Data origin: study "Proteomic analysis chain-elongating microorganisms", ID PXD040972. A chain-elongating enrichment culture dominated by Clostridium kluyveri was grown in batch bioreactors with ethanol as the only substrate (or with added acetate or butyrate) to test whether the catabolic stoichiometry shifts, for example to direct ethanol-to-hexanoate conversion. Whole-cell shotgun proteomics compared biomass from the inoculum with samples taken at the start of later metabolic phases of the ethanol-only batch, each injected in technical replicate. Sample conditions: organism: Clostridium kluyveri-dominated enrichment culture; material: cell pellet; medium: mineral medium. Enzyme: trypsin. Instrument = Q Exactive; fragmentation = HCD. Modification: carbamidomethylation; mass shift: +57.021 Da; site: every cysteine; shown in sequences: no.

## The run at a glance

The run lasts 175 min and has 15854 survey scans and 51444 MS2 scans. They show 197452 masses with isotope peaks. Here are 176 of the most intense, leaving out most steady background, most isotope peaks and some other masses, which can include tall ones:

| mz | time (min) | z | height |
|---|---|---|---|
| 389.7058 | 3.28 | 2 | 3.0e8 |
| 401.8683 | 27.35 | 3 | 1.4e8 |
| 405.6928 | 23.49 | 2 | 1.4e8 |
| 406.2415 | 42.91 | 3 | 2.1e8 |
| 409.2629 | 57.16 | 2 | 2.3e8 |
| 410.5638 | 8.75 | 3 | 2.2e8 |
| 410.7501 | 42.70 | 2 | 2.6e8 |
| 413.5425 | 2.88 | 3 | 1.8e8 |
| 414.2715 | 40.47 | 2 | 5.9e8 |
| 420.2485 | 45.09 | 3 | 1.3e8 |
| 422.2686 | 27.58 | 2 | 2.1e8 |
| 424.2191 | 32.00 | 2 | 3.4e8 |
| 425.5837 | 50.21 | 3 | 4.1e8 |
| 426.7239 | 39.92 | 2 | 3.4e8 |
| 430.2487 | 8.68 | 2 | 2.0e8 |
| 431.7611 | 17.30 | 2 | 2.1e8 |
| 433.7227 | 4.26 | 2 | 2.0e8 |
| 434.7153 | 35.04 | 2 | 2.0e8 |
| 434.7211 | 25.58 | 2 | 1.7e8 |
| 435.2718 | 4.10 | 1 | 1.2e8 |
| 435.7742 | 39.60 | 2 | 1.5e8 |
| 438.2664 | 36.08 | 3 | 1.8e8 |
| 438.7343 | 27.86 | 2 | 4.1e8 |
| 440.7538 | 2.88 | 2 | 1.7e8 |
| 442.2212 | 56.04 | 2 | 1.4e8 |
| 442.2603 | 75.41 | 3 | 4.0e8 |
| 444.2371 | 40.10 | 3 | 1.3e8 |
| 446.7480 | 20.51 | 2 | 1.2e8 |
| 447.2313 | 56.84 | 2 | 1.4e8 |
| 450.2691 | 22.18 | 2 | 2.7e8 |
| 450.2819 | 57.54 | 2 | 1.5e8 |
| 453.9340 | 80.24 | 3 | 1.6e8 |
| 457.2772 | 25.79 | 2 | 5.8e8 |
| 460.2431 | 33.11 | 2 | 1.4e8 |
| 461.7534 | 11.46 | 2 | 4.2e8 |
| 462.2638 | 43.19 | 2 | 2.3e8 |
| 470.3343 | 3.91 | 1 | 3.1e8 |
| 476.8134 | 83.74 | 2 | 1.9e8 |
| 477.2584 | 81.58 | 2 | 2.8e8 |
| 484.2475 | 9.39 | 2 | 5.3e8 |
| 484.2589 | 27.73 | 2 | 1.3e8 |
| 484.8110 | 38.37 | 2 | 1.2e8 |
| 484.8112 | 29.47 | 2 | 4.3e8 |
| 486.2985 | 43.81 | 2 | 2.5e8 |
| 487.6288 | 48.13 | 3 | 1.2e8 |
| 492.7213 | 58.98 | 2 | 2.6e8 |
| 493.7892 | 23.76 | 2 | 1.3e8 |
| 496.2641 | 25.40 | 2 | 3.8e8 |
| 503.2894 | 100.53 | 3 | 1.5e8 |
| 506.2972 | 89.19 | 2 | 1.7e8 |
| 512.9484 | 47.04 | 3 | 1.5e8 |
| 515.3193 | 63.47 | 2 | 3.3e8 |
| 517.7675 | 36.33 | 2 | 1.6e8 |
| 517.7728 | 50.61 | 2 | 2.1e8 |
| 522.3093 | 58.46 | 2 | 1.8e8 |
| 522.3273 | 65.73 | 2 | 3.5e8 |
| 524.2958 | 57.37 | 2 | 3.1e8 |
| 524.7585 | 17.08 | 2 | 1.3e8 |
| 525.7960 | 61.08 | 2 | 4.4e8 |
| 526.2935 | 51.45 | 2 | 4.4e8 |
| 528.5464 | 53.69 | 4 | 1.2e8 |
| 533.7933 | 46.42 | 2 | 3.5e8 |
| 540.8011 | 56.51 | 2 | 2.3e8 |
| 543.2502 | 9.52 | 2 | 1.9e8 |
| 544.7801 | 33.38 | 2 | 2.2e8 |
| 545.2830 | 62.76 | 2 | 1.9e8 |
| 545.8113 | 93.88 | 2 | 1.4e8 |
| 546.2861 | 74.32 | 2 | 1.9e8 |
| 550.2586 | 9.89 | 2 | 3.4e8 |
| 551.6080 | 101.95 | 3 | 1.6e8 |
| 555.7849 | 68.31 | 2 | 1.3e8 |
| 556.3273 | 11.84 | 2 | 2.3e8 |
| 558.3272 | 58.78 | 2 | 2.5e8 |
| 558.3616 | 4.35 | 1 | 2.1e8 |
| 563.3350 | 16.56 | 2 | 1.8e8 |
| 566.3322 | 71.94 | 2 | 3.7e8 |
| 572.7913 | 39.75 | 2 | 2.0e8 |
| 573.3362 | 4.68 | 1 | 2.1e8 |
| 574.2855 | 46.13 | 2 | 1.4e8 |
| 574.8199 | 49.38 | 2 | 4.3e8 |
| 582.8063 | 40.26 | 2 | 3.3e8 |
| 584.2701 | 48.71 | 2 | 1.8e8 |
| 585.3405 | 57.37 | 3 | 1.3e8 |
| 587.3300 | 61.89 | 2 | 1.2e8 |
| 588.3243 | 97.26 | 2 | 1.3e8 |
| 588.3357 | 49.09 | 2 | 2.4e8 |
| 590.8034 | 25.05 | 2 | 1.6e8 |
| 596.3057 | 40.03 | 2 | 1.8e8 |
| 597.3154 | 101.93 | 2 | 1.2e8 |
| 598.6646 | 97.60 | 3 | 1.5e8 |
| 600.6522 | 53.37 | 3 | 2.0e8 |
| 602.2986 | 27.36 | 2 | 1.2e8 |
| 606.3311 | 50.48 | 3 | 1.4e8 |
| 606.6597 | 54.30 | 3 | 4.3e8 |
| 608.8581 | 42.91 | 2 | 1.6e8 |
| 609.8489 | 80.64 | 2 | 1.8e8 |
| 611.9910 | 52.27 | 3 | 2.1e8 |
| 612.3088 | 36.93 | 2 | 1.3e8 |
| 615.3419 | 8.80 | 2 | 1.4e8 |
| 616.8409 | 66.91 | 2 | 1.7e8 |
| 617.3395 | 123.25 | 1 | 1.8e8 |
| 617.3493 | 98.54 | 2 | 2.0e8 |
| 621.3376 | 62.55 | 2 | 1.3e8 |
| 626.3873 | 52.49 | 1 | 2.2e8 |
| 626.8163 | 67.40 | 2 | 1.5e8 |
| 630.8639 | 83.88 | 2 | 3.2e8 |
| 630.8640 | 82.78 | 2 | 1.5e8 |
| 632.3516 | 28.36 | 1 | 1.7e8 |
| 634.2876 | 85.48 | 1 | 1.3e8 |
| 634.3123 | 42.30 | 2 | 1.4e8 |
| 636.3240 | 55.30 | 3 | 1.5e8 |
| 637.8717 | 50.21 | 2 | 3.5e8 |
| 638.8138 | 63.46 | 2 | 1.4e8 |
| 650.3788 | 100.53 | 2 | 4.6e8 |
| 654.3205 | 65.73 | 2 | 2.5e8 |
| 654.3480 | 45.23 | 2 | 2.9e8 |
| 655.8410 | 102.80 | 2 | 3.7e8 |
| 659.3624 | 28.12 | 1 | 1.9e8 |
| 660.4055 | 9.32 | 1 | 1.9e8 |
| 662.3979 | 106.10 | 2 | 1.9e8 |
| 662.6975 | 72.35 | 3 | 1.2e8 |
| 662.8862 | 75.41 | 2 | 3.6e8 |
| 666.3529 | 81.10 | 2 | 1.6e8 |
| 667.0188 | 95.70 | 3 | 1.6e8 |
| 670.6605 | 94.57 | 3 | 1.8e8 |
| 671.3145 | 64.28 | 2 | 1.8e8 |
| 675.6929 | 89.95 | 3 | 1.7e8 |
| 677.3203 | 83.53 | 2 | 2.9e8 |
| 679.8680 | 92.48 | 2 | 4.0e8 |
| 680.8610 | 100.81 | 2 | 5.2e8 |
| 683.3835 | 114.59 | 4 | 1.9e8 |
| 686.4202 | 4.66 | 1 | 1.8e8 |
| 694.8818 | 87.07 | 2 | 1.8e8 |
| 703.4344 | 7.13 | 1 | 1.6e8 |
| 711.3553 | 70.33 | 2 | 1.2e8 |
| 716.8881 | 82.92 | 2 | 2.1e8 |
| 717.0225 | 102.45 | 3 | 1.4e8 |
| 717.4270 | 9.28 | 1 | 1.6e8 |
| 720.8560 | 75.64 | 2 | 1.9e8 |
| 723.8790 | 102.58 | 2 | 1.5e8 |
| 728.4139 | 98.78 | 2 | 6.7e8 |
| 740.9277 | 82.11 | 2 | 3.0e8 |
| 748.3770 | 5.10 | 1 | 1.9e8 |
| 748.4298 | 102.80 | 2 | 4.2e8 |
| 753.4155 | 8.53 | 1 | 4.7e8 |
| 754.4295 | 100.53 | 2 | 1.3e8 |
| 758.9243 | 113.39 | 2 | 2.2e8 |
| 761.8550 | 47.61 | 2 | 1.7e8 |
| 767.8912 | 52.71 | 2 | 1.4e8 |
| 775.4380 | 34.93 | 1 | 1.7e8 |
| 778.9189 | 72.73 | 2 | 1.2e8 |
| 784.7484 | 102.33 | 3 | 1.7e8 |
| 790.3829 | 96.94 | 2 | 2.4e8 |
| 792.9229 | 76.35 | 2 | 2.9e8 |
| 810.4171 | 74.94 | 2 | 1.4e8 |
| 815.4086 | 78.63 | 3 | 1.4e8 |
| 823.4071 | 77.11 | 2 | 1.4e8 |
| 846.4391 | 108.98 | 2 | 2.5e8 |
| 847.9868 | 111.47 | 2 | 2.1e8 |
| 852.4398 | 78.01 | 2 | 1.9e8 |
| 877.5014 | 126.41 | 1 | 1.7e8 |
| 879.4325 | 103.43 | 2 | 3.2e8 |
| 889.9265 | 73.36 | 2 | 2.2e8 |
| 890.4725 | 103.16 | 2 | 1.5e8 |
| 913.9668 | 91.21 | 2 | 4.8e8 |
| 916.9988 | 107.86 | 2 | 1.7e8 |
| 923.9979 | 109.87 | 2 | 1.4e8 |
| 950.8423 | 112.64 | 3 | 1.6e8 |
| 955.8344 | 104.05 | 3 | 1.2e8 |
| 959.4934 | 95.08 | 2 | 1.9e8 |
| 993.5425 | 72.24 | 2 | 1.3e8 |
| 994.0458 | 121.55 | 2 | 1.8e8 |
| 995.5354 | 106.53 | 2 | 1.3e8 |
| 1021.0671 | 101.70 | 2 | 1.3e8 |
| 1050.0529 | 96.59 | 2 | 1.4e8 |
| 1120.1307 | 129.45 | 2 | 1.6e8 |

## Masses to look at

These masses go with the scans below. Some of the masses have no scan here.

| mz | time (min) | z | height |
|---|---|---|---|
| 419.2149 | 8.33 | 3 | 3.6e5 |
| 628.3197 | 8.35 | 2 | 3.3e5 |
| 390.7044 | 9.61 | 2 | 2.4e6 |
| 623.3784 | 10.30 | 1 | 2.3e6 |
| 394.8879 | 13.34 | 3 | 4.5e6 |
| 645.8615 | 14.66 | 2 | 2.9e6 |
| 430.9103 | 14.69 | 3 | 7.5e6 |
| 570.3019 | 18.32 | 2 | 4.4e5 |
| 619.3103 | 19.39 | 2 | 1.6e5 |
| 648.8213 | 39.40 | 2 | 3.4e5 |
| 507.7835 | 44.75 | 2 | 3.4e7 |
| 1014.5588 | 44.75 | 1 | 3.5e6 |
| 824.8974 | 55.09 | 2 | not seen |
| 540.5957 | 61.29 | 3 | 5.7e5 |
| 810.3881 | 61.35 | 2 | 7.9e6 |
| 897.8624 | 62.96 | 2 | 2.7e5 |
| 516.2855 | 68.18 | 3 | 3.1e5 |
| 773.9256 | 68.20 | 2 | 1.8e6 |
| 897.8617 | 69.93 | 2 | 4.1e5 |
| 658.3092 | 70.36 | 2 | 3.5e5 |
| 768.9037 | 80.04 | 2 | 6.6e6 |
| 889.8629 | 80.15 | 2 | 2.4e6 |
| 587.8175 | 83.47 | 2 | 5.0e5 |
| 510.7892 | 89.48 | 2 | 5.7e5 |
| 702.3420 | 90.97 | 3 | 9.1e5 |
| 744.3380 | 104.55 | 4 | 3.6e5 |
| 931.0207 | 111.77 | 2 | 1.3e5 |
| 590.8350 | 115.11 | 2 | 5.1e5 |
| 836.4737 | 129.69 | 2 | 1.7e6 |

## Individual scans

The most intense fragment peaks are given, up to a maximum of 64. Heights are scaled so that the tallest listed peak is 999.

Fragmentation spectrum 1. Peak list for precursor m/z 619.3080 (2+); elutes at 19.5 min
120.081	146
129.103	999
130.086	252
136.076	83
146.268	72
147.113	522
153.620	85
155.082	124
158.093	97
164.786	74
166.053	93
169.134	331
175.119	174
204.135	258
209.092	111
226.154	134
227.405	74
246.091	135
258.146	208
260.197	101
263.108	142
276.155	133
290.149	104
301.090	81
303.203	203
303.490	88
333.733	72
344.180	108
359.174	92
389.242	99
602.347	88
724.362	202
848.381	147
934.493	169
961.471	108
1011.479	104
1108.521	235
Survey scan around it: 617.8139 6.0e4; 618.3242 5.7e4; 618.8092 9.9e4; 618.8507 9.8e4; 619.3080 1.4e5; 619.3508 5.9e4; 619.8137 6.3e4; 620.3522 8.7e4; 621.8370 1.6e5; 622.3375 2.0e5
Ion assignments:
147.113,y1
276.155,y2
389.242,y3
1011.479,y9
1108.521,y10
226.154,b2
848.381,b8
961.471,b9
129.103,y1-H2O
130.086,y1-NH3
258.146,y2-H2O
136.076,Imm-Y
ID: KPGEDASYLEK as its M+1 isotope - 0.99

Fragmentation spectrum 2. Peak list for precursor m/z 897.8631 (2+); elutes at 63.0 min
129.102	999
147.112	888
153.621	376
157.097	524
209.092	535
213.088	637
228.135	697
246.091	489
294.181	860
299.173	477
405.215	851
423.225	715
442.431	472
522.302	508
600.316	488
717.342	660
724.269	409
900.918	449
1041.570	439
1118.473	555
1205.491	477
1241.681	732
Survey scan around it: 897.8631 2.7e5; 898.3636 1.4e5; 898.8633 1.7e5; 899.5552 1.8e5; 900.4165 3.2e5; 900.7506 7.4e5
Ion assignments:
147.112,y1
294.181,y2
423.225,y3
522.302,y4
1118.473,y9
1205.491,y10
129.102,y1-H2O
405.215,y3-H2O
213.088,b2-H2O
246.091,MN internal
ID: ETMNNSSAM(+15.99)CMVEFK - 0.75 / ETMNNSSAMCM(+15.99)VEFK - 0.10
These differ only in where the modification sits.

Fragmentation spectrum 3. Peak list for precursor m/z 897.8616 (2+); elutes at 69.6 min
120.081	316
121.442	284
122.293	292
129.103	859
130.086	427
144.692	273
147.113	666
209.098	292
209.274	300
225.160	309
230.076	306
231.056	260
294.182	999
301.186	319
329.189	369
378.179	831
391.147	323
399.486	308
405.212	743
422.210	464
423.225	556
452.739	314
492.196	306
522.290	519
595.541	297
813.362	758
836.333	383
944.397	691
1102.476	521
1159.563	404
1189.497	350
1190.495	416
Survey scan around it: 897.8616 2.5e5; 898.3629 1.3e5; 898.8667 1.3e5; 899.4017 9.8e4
Ion assignments:
147.113,y1
294.182,y2
423.225,y3
522.290,y4
813.362,y6
944.397,y7
1102.476,y9
1189.497,y10
129.103,y1-H2O
130.086,y1-NH3
405.212,y3-H2O
391.147,CMV internal
120.081,Imm-F
1190.495,y10 M+1
ID: ETM(+15.99)NNSSAMCMVEFK - 0.99

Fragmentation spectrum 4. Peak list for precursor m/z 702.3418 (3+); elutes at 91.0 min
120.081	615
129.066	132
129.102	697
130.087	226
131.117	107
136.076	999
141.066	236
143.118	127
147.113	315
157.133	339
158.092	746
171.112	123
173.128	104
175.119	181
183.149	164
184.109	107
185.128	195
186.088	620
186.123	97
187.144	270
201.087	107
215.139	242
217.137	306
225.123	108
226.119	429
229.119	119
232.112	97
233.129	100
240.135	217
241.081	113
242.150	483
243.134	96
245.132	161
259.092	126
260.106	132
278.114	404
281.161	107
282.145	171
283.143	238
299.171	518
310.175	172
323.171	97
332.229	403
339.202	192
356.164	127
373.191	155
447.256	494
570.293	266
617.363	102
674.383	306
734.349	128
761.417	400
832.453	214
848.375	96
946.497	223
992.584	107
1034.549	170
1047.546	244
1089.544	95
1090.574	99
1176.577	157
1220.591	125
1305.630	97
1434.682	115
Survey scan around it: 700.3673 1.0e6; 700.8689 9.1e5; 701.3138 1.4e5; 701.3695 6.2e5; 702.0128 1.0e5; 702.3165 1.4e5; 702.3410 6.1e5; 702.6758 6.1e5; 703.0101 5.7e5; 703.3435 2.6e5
Ion assignments:
147.113,y1
332.229,y3
447.256,y4
617.363,y6
674.383,y7
761.417,y8
832.453,y9
946.497,y10
1047.546,y11
1176.577,y12
1305.630,y13
1434.682,y14
186.088,b2
299.171,b3
129.102,y1-H2O
130.087,y1-NH3
281.161,b3-H2O
282.145,b3-NH3
158.092,a2
373.191,LQM internal
ID: NALQMLEEETNASGGIN(+0.98)GKK - 0.99

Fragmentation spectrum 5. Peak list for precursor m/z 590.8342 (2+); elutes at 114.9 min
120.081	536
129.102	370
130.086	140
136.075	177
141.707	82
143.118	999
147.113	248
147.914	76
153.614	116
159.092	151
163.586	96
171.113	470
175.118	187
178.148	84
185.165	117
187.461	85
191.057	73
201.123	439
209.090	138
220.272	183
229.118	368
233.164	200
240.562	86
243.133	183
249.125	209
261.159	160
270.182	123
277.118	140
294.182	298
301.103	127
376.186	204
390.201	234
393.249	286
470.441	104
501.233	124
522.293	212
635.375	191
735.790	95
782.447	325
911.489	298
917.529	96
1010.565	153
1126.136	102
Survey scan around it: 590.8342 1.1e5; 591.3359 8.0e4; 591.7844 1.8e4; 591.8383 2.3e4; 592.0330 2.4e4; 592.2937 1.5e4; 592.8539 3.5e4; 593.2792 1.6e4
Ion assignments:
147.113,y1
294.182,y2
393.249,y3
522.293,y4
635.375,y5
782.447,y6
911.489,y7
1010.565,y8
171.113,b2
270.182,b3
129.102,y1-H2O
130.086,y1-NH3
143.118,a2
201.123,VE-CO internal
229.118,VE internal
233.164,FI-CO internal
243.133,IE internal
249.125,EF-CO internal
261.159,FI internal
277.118,EF internal
376.186,VEF internal
390.201,EFI internal
120.081,Imm-F
ID: GLVEFIEVFK - 0.99

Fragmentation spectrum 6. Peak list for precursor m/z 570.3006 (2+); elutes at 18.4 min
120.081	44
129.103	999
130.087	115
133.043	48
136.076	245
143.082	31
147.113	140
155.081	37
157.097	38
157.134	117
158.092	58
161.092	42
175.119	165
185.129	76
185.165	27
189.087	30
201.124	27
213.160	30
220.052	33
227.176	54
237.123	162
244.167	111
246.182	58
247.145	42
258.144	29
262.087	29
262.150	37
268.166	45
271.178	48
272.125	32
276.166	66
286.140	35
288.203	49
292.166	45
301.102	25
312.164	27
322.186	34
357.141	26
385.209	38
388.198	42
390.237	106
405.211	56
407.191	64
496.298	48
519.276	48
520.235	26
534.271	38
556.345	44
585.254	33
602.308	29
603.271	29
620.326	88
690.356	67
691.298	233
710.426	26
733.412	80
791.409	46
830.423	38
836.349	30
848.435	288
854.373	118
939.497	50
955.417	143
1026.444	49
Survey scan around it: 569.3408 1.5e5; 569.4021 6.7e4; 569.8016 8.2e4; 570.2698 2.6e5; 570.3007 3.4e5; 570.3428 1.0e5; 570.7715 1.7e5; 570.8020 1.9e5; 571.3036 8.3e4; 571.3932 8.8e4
Ion assignments:
147.113,y1
246.182,y2
390.237,y4
519.276,y5
620.326,y6
733.412,y7
848.435,y8
292.166,b2
407.191,b3
129.103,y1-H2O
130.087,y1-NH3
602.308,y6-H2O
830.423,y8-H2O
136.076,Imm-Y
ID: YKDLTEGSVK - 0.99

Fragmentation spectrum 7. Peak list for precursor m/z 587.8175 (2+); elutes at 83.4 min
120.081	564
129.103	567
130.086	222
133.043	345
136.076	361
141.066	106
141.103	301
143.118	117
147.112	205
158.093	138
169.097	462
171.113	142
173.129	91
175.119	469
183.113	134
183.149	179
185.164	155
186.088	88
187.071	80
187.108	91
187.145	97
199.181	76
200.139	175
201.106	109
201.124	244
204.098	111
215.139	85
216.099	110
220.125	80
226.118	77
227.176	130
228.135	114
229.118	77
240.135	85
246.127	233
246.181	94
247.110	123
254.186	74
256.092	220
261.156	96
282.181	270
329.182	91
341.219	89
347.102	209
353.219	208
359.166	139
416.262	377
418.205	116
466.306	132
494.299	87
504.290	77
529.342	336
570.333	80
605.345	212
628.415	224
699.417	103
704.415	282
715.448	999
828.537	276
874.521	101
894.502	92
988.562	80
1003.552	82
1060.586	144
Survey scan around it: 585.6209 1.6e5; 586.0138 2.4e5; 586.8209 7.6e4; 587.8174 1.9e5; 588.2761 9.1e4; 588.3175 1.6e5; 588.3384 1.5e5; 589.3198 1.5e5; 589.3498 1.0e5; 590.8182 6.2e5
Ion assignments:
175.119,y1
416.262,y4
529.342,y5
628.415,y6
715.448,y7
828.537,y8
988.562,y9
187.071,b2
347.102,b3
158.093,y1-NH3
133.043,Imm-C(cam)
ID: ADCLSVLGLAR - 0.50 / ADCLSVLGIAR - 0.50
These differ only by I and L, which have the same mass.

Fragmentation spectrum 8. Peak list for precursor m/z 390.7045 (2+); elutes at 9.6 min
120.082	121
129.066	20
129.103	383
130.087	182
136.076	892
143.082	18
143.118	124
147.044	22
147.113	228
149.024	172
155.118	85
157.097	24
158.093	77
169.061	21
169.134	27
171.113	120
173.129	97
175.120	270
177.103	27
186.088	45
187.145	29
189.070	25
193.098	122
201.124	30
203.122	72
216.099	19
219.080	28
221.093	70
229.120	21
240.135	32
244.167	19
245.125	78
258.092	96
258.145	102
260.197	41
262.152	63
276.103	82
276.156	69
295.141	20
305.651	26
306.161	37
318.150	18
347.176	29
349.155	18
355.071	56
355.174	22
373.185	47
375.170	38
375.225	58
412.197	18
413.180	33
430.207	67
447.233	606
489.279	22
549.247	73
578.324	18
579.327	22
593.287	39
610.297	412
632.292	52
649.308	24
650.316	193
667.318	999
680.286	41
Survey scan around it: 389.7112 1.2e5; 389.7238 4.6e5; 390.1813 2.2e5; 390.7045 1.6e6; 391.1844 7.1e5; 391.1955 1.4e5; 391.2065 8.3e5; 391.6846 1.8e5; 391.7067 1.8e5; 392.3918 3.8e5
Ion assignments:
175.120,y1
262.152,y2
447.233,y4
610.297,y5
305.651,y5²⁺
667.318,y6
171.113,b2
158.093,y1-NH3
245.125,y2-NH3
430.207,y4-NH3
649.308,y6-H2O
373.185,b4-H2O
143.118,a2
186.088,GQ internal
193.098,GY-CO internal
216.099,QS internal
221.093,GY internal
349.155,YGQ internal
136.076,Imm-Y
ID: LGYGQSR - 0.85 / none of these - 0.15

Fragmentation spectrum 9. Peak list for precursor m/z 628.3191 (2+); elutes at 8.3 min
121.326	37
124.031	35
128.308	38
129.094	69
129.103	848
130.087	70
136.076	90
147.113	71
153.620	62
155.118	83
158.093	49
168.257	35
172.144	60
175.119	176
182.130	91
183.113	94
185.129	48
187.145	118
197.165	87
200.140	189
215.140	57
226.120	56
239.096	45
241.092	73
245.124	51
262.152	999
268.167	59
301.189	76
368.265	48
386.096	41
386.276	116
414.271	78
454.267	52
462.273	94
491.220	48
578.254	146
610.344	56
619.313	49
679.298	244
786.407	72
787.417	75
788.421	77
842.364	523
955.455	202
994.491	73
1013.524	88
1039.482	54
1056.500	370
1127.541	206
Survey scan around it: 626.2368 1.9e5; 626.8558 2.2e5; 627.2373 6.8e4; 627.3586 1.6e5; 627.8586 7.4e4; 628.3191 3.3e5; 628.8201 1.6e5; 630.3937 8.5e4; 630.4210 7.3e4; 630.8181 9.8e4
Ion assignments:
175.119,y1
262.152,y2
491.220,y5
578.254,y6
679.298,y7
842.364,y8
955.455,y9
1056.500,y10
1127.541,y11
200.140,b2
301.189,b3
414.271,b4
994.491,b10
158.093,y1-NH3
245.124,y2-NH3
1039.482,y10-NH3
182.130,b2-H2O
183.113,b2-NH3
172.144,a2
386.276,a4
619.313,precursor-H2O²⁺
187.145,TI-CO internal
215.140,TI internal
136.076,Imm-Y
ID: KATIYTSGGDSR - 0.99

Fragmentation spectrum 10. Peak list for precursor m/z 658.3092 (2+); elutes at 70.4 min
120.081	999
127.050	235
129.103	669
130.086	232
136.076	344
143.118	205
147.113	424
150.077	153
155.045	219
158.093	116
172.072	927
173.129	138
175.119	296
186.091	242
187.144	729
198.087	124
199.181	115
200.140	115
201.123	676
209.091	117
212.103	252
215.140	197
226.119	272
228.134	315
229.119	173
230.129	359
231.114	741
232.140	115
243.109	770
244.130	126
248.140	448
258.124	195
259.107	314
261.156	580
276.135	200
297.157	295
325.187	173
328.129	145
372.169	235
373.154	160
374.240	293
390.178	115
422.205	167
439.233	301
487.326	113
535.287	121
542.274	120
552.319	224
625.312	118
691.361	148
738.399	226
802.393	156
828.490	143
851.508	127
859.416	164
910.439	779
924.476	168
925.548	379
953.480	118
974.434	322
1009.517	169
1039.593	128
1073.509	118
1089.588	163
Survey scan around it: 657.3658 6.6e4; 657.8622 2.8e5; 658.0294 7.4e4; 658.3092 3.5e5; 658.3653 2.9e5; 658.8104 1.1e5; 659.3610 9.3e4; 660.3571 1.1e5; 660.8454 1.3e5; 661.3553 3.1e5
Ion assignments:
175.119,y1
232.140,y2
542.274,y4
802.393,y6
974.434,y8
1073.509,y9
172.072,b2
243.109,b3
158.093,y1-NH3
625.312,y5-CH4SO
910.439,y8-CH4SO
1009.517,y9-CH4SO
155.045,b2-NH3
228.134,AVG internal
120.081,Imm-F
136.076,Imm-Y
ID: GNAVGDLM(+15.99)FYGR - 0.99

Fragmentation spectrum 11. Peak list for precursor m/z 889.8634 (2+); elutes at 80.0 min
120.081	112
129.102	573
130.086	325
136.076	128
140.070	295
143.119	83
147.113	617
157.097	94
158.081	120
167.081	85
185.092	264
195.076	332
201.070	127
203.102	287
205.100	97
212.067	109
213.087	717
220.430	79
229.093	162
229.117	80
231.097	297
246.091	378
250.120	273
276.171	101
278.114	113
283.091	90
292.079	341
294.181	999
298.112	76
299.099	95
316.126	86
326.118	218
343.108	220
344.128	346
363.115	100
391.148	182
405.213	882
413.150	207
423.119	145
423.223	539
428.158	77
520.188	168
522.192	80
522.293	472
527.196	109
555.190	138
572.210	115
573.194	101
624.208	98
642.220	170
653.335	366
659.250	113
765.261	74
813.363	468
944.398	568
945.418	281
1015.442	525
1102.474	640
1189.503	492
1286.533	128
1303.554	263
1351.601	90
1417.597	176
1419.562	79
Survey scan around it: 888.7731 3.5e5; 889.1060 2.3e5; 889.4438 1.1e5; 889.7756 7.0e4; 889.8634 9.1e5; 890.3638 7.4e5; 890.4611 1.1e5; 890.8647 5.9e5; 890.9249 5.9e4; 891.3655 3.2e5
Relative to scan 3, the neutral mass is about 16.00 Da lighter. Shared peaks include scan 3's y1, y2, y3, y4, y6, y7, y9 and y10.
Ion assignments:
147.113,y1
294.181,y2
423.223,y3
522.293,y4
653.335,y5
813.363,y6
944.398,y7
1015.442,y8
1102.474,y9
1189.503,y10
1303.554,y11
1417.597,y12
231.097,b2
129.102,y1-H2O
130.086,y1-NH3
276.171,y2-H2O
405.213,y3-H2O
1286.533,y11-NH3
213.087,b2-H2O
344.128,b3-H2O
572.210,b5-H2O
573.194,b5-NH3
659.250,b6-H2O
203.102,a2
229.093,NN internal
229.117,VE internal
246.091,MN internal
292.079,MC internal
298.112,NNS-H2O internal
316.126,NNS internal
363.115,AMC internal
391.148,CMV internal
423.119,MCM internal
520.188,CMVE internal
120.081,Imm-F
ID: ETMNNSSAMCMVEFK - 0.99

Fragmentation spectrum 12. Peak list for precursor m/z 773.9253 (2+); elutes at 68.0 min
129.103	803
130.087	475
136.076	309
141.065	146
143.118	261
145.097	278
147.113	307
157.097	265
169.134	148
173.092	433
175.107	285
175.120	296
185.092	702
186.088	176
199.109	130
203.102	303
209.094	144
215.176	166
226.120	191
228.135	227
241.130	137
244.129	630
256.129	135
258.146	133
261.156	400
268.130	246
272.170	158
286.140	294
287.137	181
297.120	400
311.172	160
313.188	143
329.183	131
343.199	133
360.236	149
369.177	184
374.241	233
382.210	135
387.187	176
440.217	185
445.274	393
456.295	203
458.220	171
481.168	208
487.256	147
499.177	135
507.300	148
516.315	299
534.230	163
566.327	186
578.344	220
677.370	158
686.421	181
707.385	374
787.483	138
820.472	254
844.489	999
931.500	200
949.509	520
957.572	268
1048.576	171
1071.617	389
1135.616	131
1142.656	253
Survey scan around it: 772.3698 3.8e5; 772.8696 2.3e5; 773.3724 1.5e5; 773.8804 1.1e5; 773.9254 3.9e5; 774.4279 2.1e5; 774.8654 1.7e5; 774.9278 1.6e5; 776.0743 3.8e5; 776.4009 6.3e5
Ion assignments:
147.113,y1
261.156,y2
374.241,y3
445.274,y4
516.315,y5
686.421,y7
844.489,y9
957.572,y10
1071.617,y11
1142.656,y12
203.102,b2
129.103,y1-H2O
130.087,y1-NH3
244.129,y2-NH3
185.092,b2-H2O
286.140,b3-H2O
387.187,b4-H2O
458.220,b5-H2O
175.107,a2
145.097,TA-CO internal
173.092,TA internal
186.088,AN internal
228.135,NI internal
287.137,TAN internal
313.188,GLAA internal
329.183,IGTG internal
343.199,TGLA internal
ID: TTTTANIGTGLAALNK - 0.99

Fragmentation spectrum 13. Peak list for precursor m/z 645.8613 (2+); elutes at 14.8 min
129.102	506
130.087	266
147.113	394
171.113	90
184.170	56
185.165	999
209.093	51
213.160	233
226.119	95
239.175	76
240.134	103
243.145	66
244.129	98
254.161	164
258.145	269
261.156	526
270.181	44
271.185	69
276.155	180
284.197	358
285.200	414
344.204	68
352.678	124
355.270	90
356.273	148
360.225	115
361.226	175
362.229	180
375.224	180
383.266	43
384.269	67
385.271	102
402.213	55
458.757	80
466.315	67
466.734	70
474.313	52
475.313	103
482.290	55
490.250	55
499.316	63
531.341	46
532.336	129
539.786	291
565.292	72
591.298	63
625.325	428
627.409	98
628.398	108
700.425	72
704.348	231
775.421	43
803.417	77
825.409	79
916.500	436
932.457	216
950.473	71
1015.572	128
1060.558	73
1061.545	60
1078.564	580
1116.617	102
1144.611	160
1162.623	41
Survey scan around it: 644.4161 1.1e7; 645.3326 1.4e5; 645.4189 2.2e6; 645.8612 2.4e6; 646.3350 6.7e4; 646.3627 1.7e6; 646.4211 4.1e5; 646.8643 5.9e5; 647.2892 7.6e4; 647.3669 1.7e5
Ion assignments:
147.113,y1
276.155,y2
375.224,y3
490.250,y4
591.298,y5
825.409,y7
1078.564,y9
539.786,y9²⁺
213.160,b2
466.315,b4
700.425,b6
916.500,b8
458.757,b8²⁺
1015.572,b9
1144.611,b10
129.102,y1-H2O
130.087,y1-NH3
258.145,y2-H2O
1060.558,y9-H2O
1061.545,y9-NH3
185.165,a2
1116.617,a10
254.161,PR internal
704.348,PRPHTD internal
ID: VIPRPHTDVEK - 0.99

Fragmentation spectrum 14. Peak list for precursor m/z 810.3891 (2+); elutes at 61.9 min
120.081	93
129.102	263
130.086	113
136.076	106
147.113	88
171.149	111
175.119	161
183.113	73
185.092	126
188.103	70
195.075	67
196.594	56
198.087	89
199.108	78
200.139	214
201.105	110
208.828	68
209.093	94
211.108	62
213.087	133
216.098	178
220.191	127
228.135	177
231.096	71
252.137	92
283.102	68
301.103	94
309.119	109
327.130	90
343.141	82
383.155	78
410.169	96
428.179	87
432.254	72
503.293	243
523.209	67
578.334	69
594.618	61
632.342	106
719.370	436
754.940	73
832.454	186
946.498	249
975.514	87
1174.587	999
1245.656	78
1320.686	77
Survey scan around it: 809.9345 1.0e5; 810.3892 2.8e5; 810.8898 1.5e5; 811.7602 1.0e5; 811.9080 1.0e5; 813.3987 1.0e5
Ion assignments:
175.119,y1
432.254,y4
503.293,y5
632.342,y6
719.370,y7
832.454,y8
946.498,y9
1174.587,y11
231.096,b2
213.087,b2-H2O
327.130,b3-H2O
428.179,b4-H2O
188.103,TN-CO internal
198.087,TN-H2O internal
199.108,TP internal
200.139,NI-CO internal
216.098,TN internal
228.135,NI internal
343.141,PMN internal
ID: ETNTPMNISEAGISR - 0.99

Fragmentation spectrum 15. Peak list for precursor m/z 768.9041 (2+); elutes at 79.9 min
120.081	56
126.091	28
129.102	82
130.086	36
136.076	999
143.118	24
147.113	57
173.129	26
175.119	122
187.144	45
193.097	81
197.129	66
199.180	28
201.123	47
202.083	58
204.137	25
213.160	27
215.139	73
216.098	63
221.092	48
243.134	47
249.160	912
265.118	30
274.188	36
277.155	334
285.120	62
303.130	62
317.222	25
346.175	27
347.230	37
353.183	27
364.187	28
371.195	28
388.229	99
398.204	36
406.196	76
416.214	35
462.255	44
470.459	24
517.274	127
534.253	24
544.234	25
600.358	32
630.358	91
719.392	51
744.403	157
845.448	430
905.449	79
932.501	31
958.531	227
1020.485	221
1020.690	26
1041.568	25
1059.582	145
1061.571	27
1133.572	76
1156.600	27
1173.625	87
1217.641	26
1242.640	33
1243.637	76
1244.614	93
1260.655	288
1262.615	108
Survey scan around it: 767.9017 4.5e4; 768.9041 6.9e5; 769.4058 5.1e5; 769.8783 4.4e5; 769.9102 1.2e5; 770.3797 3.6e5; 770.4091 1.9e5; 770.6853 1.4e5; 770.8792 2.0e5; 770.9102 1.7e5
Ion assignments:
175.119,y1
274.188,y2
388.229,y3
517.274,y4
630.358,y5
744.403,y6
845.448,y7
958.531,y8
1059.582,y9
1173.625,y10
1260.655,y11
277.155,b2
364.187,b3
1041.568,y9-H2O
1156.600,y10-NH3
1242.640,y11-H2O
1243.637,y11-NH3
346.175,b3-H2O
249.160,a2
173.129,LS-CO internal
187.144,TL-CO internal
197.129,TL-H2O internal
201.123,LS internal
202.083,SN internal
215.139,TL internal
216.098,NT internal
243.134,IE internal
285.120,SNT-H2O internal
303.130,SNT internal
416.214,LSNT internal
136.076,Imm-Y
ID: YLSNTLTNIENVR - 0.99

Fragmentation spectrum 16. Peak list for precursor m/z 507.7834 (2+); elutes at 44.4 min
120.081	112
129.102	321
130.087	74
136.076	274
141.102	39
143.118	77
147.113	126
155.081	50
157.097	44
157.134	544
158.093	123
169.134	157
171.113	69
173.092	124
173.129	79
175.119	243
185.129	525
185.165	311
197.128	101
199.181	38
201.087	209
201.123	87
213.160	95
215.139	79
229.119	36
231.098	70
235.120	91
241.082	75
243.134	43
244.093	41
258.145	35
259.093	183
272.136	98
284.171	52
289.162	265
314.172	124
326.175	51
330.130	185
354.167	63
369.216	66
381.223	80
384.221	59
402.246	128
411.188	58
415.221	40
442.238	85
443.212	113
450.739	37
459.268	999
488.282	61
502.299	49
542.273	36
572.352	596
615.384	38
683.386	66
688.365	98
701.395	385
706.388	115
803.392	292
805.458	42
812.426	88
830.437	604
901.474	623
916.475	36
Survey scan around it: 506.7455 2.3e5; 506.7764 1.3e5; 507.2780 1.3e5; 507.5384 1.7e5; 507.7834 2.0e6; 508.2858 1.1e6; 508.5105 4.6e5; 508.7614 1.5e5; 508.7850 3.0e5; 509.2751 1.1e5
Ion assignments:
175.119,y1
289.162,y3
402.246,y4
459.268,y5
572.352,y6
701.395,y7
830.437,y8
901.474,y9
185.129,b2
314.172,b3
443.212,b4
158.093,y1-NH3
272.136,y3-NH3
442.238,y5-NH3
683.386,y7-H2O
812.426,y8-H2O
157.134,a2
415.221,a4
143.118,IG-CO internal
171.113,IG internal
173.092,AE-CO internal
201.087,AE internal
215.139,EI-CO internal
231.098,EE-CO internal
241.082,EE-H2O internal
243.134,EI internal
259.093,EE internal
330.130,AEE internal
ID: IAEEIGLGGR - 0.99

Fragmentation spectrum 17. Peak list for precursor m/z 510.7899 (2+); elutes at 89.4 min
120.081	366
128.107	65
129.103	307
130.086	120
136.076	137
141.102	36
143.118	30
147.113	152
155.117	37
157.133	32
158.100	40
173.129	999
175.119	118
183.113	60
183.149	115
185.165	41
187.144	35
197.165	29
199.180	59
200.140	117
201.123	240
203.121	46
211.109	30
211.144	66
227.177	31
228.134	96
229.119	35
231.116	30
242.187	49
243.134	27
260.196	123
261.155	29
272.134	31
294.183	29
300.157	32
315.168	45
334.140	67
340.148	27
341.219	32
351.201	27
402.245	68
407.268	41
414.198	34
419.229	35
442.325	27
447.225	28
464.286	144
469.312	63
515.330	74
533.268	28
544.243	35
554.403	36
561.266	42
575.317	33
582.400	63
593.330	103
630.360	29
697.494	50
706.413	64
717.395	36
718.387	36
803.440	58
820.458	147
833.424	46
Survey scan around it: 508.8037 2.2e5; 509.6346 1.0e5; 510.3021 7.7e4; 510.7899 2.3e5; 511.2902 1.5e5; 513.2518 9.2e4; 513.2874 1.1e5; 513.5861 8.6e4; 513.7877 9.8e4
Ion assignments:
147.113,y1
260.196,y2
407.268,y3
464.286,y4
593.330,y5
706.413,y6
820.458,y7
201.123,b2
315.168,b3
129.103,y1-H2O
130.086,y1-NH3
242.187,y2-H2O
575.317,y5-H2O
803.440,y7-NH3
183.113,b2-H2O
173.129,a2
200.140,LN-CO internal
228.134,LN internal
243.134,LE internal
300.157,LEG internal
334.140,EGF internal
341.219,LNL internal
414.198,NLEG internal
447.225,LEGF internal
120.081,Imm-F
ID: SLNLEGFIK - 0.99

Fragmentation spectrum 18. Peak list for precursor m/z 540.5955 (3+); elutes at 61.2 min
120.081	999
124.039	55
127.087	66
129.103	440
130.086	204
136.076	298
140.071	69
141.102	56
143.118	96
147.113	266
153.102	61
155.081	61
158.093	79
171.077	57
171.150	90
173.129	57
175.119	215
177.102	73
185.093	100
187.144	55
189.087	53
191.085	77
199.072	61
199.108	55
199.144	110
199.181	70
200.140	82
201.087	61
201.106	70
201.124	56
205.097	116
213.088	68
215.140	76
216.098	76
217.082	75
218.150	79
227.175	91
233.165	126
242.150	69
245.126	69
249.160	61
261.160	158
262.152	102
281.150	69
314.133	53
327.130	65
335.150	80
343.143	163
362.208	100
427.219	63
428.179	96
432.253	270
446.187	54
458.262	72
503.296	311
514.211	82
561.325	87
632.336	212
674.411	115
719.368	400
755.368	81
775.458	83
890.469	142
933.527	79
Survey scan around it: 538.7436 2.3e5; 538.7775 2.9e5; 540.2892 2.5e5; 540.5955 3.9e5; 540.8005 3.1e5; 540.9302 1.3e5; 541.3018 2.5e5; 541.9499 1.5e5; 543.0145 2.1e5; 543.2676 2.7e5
Same neutral mass as scan 14, in a different charge state. Shared peaks include scan 14's y1, y4, y5, y6 and y7.
Ion assignments:
175.119,y1
262.152,y2
432.253,y4
503.296,y5
632.336,y6
719.368,y7
446.187,b4
158.093,y1-NH3
245.126,y2-NH3
213.088,b2-H2O
327.130,b3-H2O
428.179,b4-H2O
242.150,AGI internal
343.143,PMN internal
ID: ETNTPMNISEAGISR - 0.99
Looks chimeric with: FGTTIETLAK/2 at m/z 540.80, with y1 147.113, b2 205.097, y2 218.150, y5 561.325, y6 674.411, y7 775.458, y9 933.527

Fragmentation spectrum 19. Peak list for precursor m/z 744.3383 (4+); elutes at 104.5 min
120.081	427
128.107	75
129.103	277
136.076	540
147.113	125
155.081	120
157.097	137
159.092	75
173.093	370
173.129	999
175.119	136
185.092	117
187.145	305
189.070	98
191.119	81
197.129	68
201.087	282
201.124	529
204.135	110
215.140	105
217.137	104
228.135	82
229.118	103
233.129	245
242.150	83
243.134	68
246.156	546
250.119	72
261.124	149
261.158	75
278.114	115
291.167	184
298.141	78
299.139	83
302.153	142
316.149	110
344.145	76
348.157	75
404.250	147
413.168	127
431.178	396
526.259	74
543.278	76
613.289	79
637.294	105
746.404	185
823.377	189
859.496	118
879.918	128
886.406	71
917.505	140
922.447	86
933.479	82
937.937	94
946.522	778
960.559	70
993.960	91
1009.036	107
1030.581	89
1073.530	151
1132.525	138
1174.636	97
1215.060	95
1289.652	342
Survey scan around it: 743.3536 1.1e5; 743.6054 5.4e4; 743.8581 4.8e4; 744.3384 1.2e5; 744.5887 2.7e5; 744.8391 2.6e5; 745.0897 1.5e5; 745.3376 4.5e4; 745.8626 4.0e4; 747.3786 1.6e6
Ion assignments:
175.119,y1
246.156,y2
637.294,y5
823.377,y6
922.447,y7
879.918,y14²⁺
993.960,y16²⁺
1132.525,y18²⁺
201.087,b2
173.093,a2
348.157,SPY internal
120.081,Imm-F
136.076,Imm-Y
159.092,Imm-W
ID: AESPYYNYIDEEGREHVVWFEDAR - 0.90

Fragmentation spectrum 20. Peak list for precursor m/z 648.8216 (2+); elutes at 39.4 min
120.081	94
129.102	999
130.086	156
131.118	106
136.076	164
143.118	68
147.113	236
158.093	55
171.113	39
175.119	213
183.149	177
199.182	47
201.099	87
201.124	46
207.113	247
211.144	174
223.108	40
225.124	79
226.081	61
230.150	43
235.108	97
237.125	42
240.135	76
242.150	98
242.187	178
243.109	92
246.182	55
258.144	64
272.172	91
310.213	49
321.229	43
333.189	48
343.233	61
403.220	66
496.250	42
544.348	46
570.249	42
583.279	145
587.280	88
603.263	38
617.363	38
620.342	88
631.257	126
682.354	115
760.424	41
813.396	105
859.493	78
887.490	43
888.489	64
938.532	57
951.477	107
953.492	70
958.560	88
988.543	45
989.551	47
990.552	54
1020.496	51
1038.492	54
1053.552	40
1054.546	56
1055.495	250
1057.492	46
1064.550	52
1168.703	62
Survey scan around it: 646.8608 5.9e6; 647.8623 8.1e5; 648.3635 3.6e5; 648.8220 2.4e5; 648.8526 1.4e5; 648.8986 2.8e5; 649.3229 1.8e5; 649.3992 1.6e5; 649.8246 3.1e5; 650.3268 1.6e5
Ion assignments:
175.119,y1
333.189,y3
496.250,y4
583.279,y5
682.354,y6
813.396,y7
1055.495,y9
242.150,b2
158.093,y1-NH3
225.124,b2-NH3
136.076,Imm-Y
ID: IQNQMVSYTGR - 0.99

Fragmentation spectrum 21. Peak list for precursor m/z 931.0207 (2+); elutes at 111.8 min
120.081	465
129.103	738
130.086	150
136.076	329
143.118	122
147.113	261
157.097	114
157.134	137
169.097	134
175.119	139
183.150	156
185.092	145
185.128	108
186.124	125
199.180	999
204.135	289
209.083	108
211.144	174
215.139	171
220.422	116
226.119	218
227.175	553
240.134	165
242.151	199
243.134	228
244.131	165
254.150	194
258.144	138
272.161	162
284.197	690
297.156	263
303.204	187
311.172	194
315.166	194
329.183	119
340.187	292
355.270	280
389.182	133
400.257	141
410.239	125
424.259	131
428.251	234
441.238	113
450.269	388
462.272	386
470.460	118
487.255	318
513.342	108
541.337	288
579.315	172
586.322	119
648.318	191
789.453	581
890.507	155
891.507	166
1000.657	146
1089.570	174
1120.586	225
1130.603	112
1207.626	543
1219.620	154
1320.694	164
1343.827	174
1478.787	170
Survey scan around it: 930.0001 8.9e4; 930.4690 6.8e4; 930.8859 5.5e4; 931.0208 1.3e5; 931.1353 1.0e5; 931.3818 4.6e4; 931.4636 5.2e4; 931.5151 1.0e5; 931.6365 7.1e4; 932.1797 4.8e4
Ion assignments:
147.113,y1
204.135,y2
303.204,y3
450.269,y4
579.315,y5
789.453,y7
890.507,y8
1120.586,y10
1207.626,y11
1320.694,y12
1478.787,y14
227.175,b2
284.197,b3
541.337,b6
129.103,y1-H2O
130.086,y1-NH3
186.124,y2-H2O
199.180,a2
513.342,a6
157.097,GV internal
157.134,AL-CO internal
183.150,PL-CO internal
185.128,AL internal
211.144,PL internal
215.139,LE-CO internal
226.119,GVS-H2O internal
240.134,VSA-H2O internal
243.134,LE internal
244.131,GVS internal
254.150,SAL-H2O internal
258.144,VSA internal
272.161,SAL internal
315.166,GVSA internal
340.187,PLE internal
441.238,ETPL internal
487.255,PLEF internal
586.322,PLEFV internal
120.081,Imm-F
891.507,y8 M+1
ID: LIGVSALSTETPLEFVGK - 0.99

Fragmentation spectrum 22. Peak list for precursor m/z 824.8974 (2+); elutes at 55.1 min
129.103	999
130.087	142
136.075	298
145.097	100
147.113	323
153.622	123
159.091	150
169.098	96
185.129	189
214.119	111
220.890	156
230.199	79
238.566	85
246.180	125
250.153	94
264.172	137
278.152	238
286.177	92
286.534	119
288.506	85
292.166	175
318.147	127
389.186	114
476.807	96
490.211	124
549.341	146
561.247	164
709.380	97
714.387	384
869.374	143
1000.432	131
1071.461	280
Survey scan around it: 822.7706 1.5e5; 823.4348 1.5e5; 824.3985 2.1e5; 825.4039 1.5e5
Ion assignments:
147.113,y1
278.152,y2
869.374,y7
1000.432,y8
1071.461,y9
292.166,b2
129.103,y1-H2O
130.087,y1-NH3
389.186,y3-H2O
264.172,a2
286.177,TAL internal
136.075,Imm-Y
ID: KYTALAMNANYEMK as its M+1 isotope - 0.90

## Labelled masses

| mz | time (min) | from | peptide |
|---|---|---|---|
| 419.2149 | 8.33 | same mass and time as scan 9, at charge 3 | KATIYTSGGDSR |
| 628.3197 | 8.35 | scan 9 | KATIYTSGGDSR |
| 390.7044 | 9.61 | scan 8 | LGYGQSR |
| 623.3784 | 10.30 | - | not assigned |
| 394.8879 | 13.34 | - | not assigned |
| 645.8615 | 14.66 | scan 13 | VIPRPHTDVEK |
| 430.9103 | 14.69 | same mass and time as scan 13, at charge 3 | VIPRPHTDVEK |
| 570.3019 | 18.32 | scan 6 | YKDLTEGSVK |
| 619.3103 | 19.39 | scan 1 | KPGEDASYLEK as its M+1 isotope |
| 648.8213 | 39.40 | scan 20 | IQNQMVSYTGR |
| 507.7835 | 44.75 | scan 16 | IAEEIGLGGR |
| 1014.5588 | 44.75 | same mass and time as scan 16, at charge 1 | IAEEIGLGGR |
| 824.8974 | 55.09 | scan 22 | KYTALAMNANYEMK as its M+1 isotope |
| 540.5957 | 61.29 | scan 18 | ETNTPMNISEAGISR |
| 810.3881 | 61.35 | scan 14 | ETNTPMNISEAGISR |
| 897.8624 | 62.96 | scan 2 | ETMNNSSAM(+15.99)CMVEFK (site uncertain) |
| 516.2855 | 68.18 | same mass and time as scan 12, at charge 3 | TTTTANIGTGLAALNK |
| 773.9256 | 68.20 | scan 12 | TTTTANIGTGLAALNK |
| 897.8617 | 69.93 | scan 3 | ETM(+15.99)NNSSAMCMVEFK |
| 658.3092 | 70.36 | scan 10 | GNAVGDLM(+15.99)FYGR |
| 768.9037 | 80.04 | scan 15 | YLSNTLTNIENVR |
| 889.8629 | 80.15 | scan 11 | ETMNNSSAMCMVEFK |
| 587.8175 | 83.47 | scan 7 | ADCLSVLGLAR (I or L uncertain) |
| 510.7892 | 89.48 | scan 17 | SLNLEGFIK |
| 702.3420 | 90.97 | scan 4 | NALQMLEEETNASGGIN(+0.98)GKK |
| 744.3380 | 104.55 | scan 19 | AESPYYNYIDEEGREHVVWFEDAR |
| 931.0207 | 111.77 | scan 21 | LIGVSALSTETPLEFVGK |
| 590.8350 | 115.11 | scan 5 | GLVEFIEVFK |
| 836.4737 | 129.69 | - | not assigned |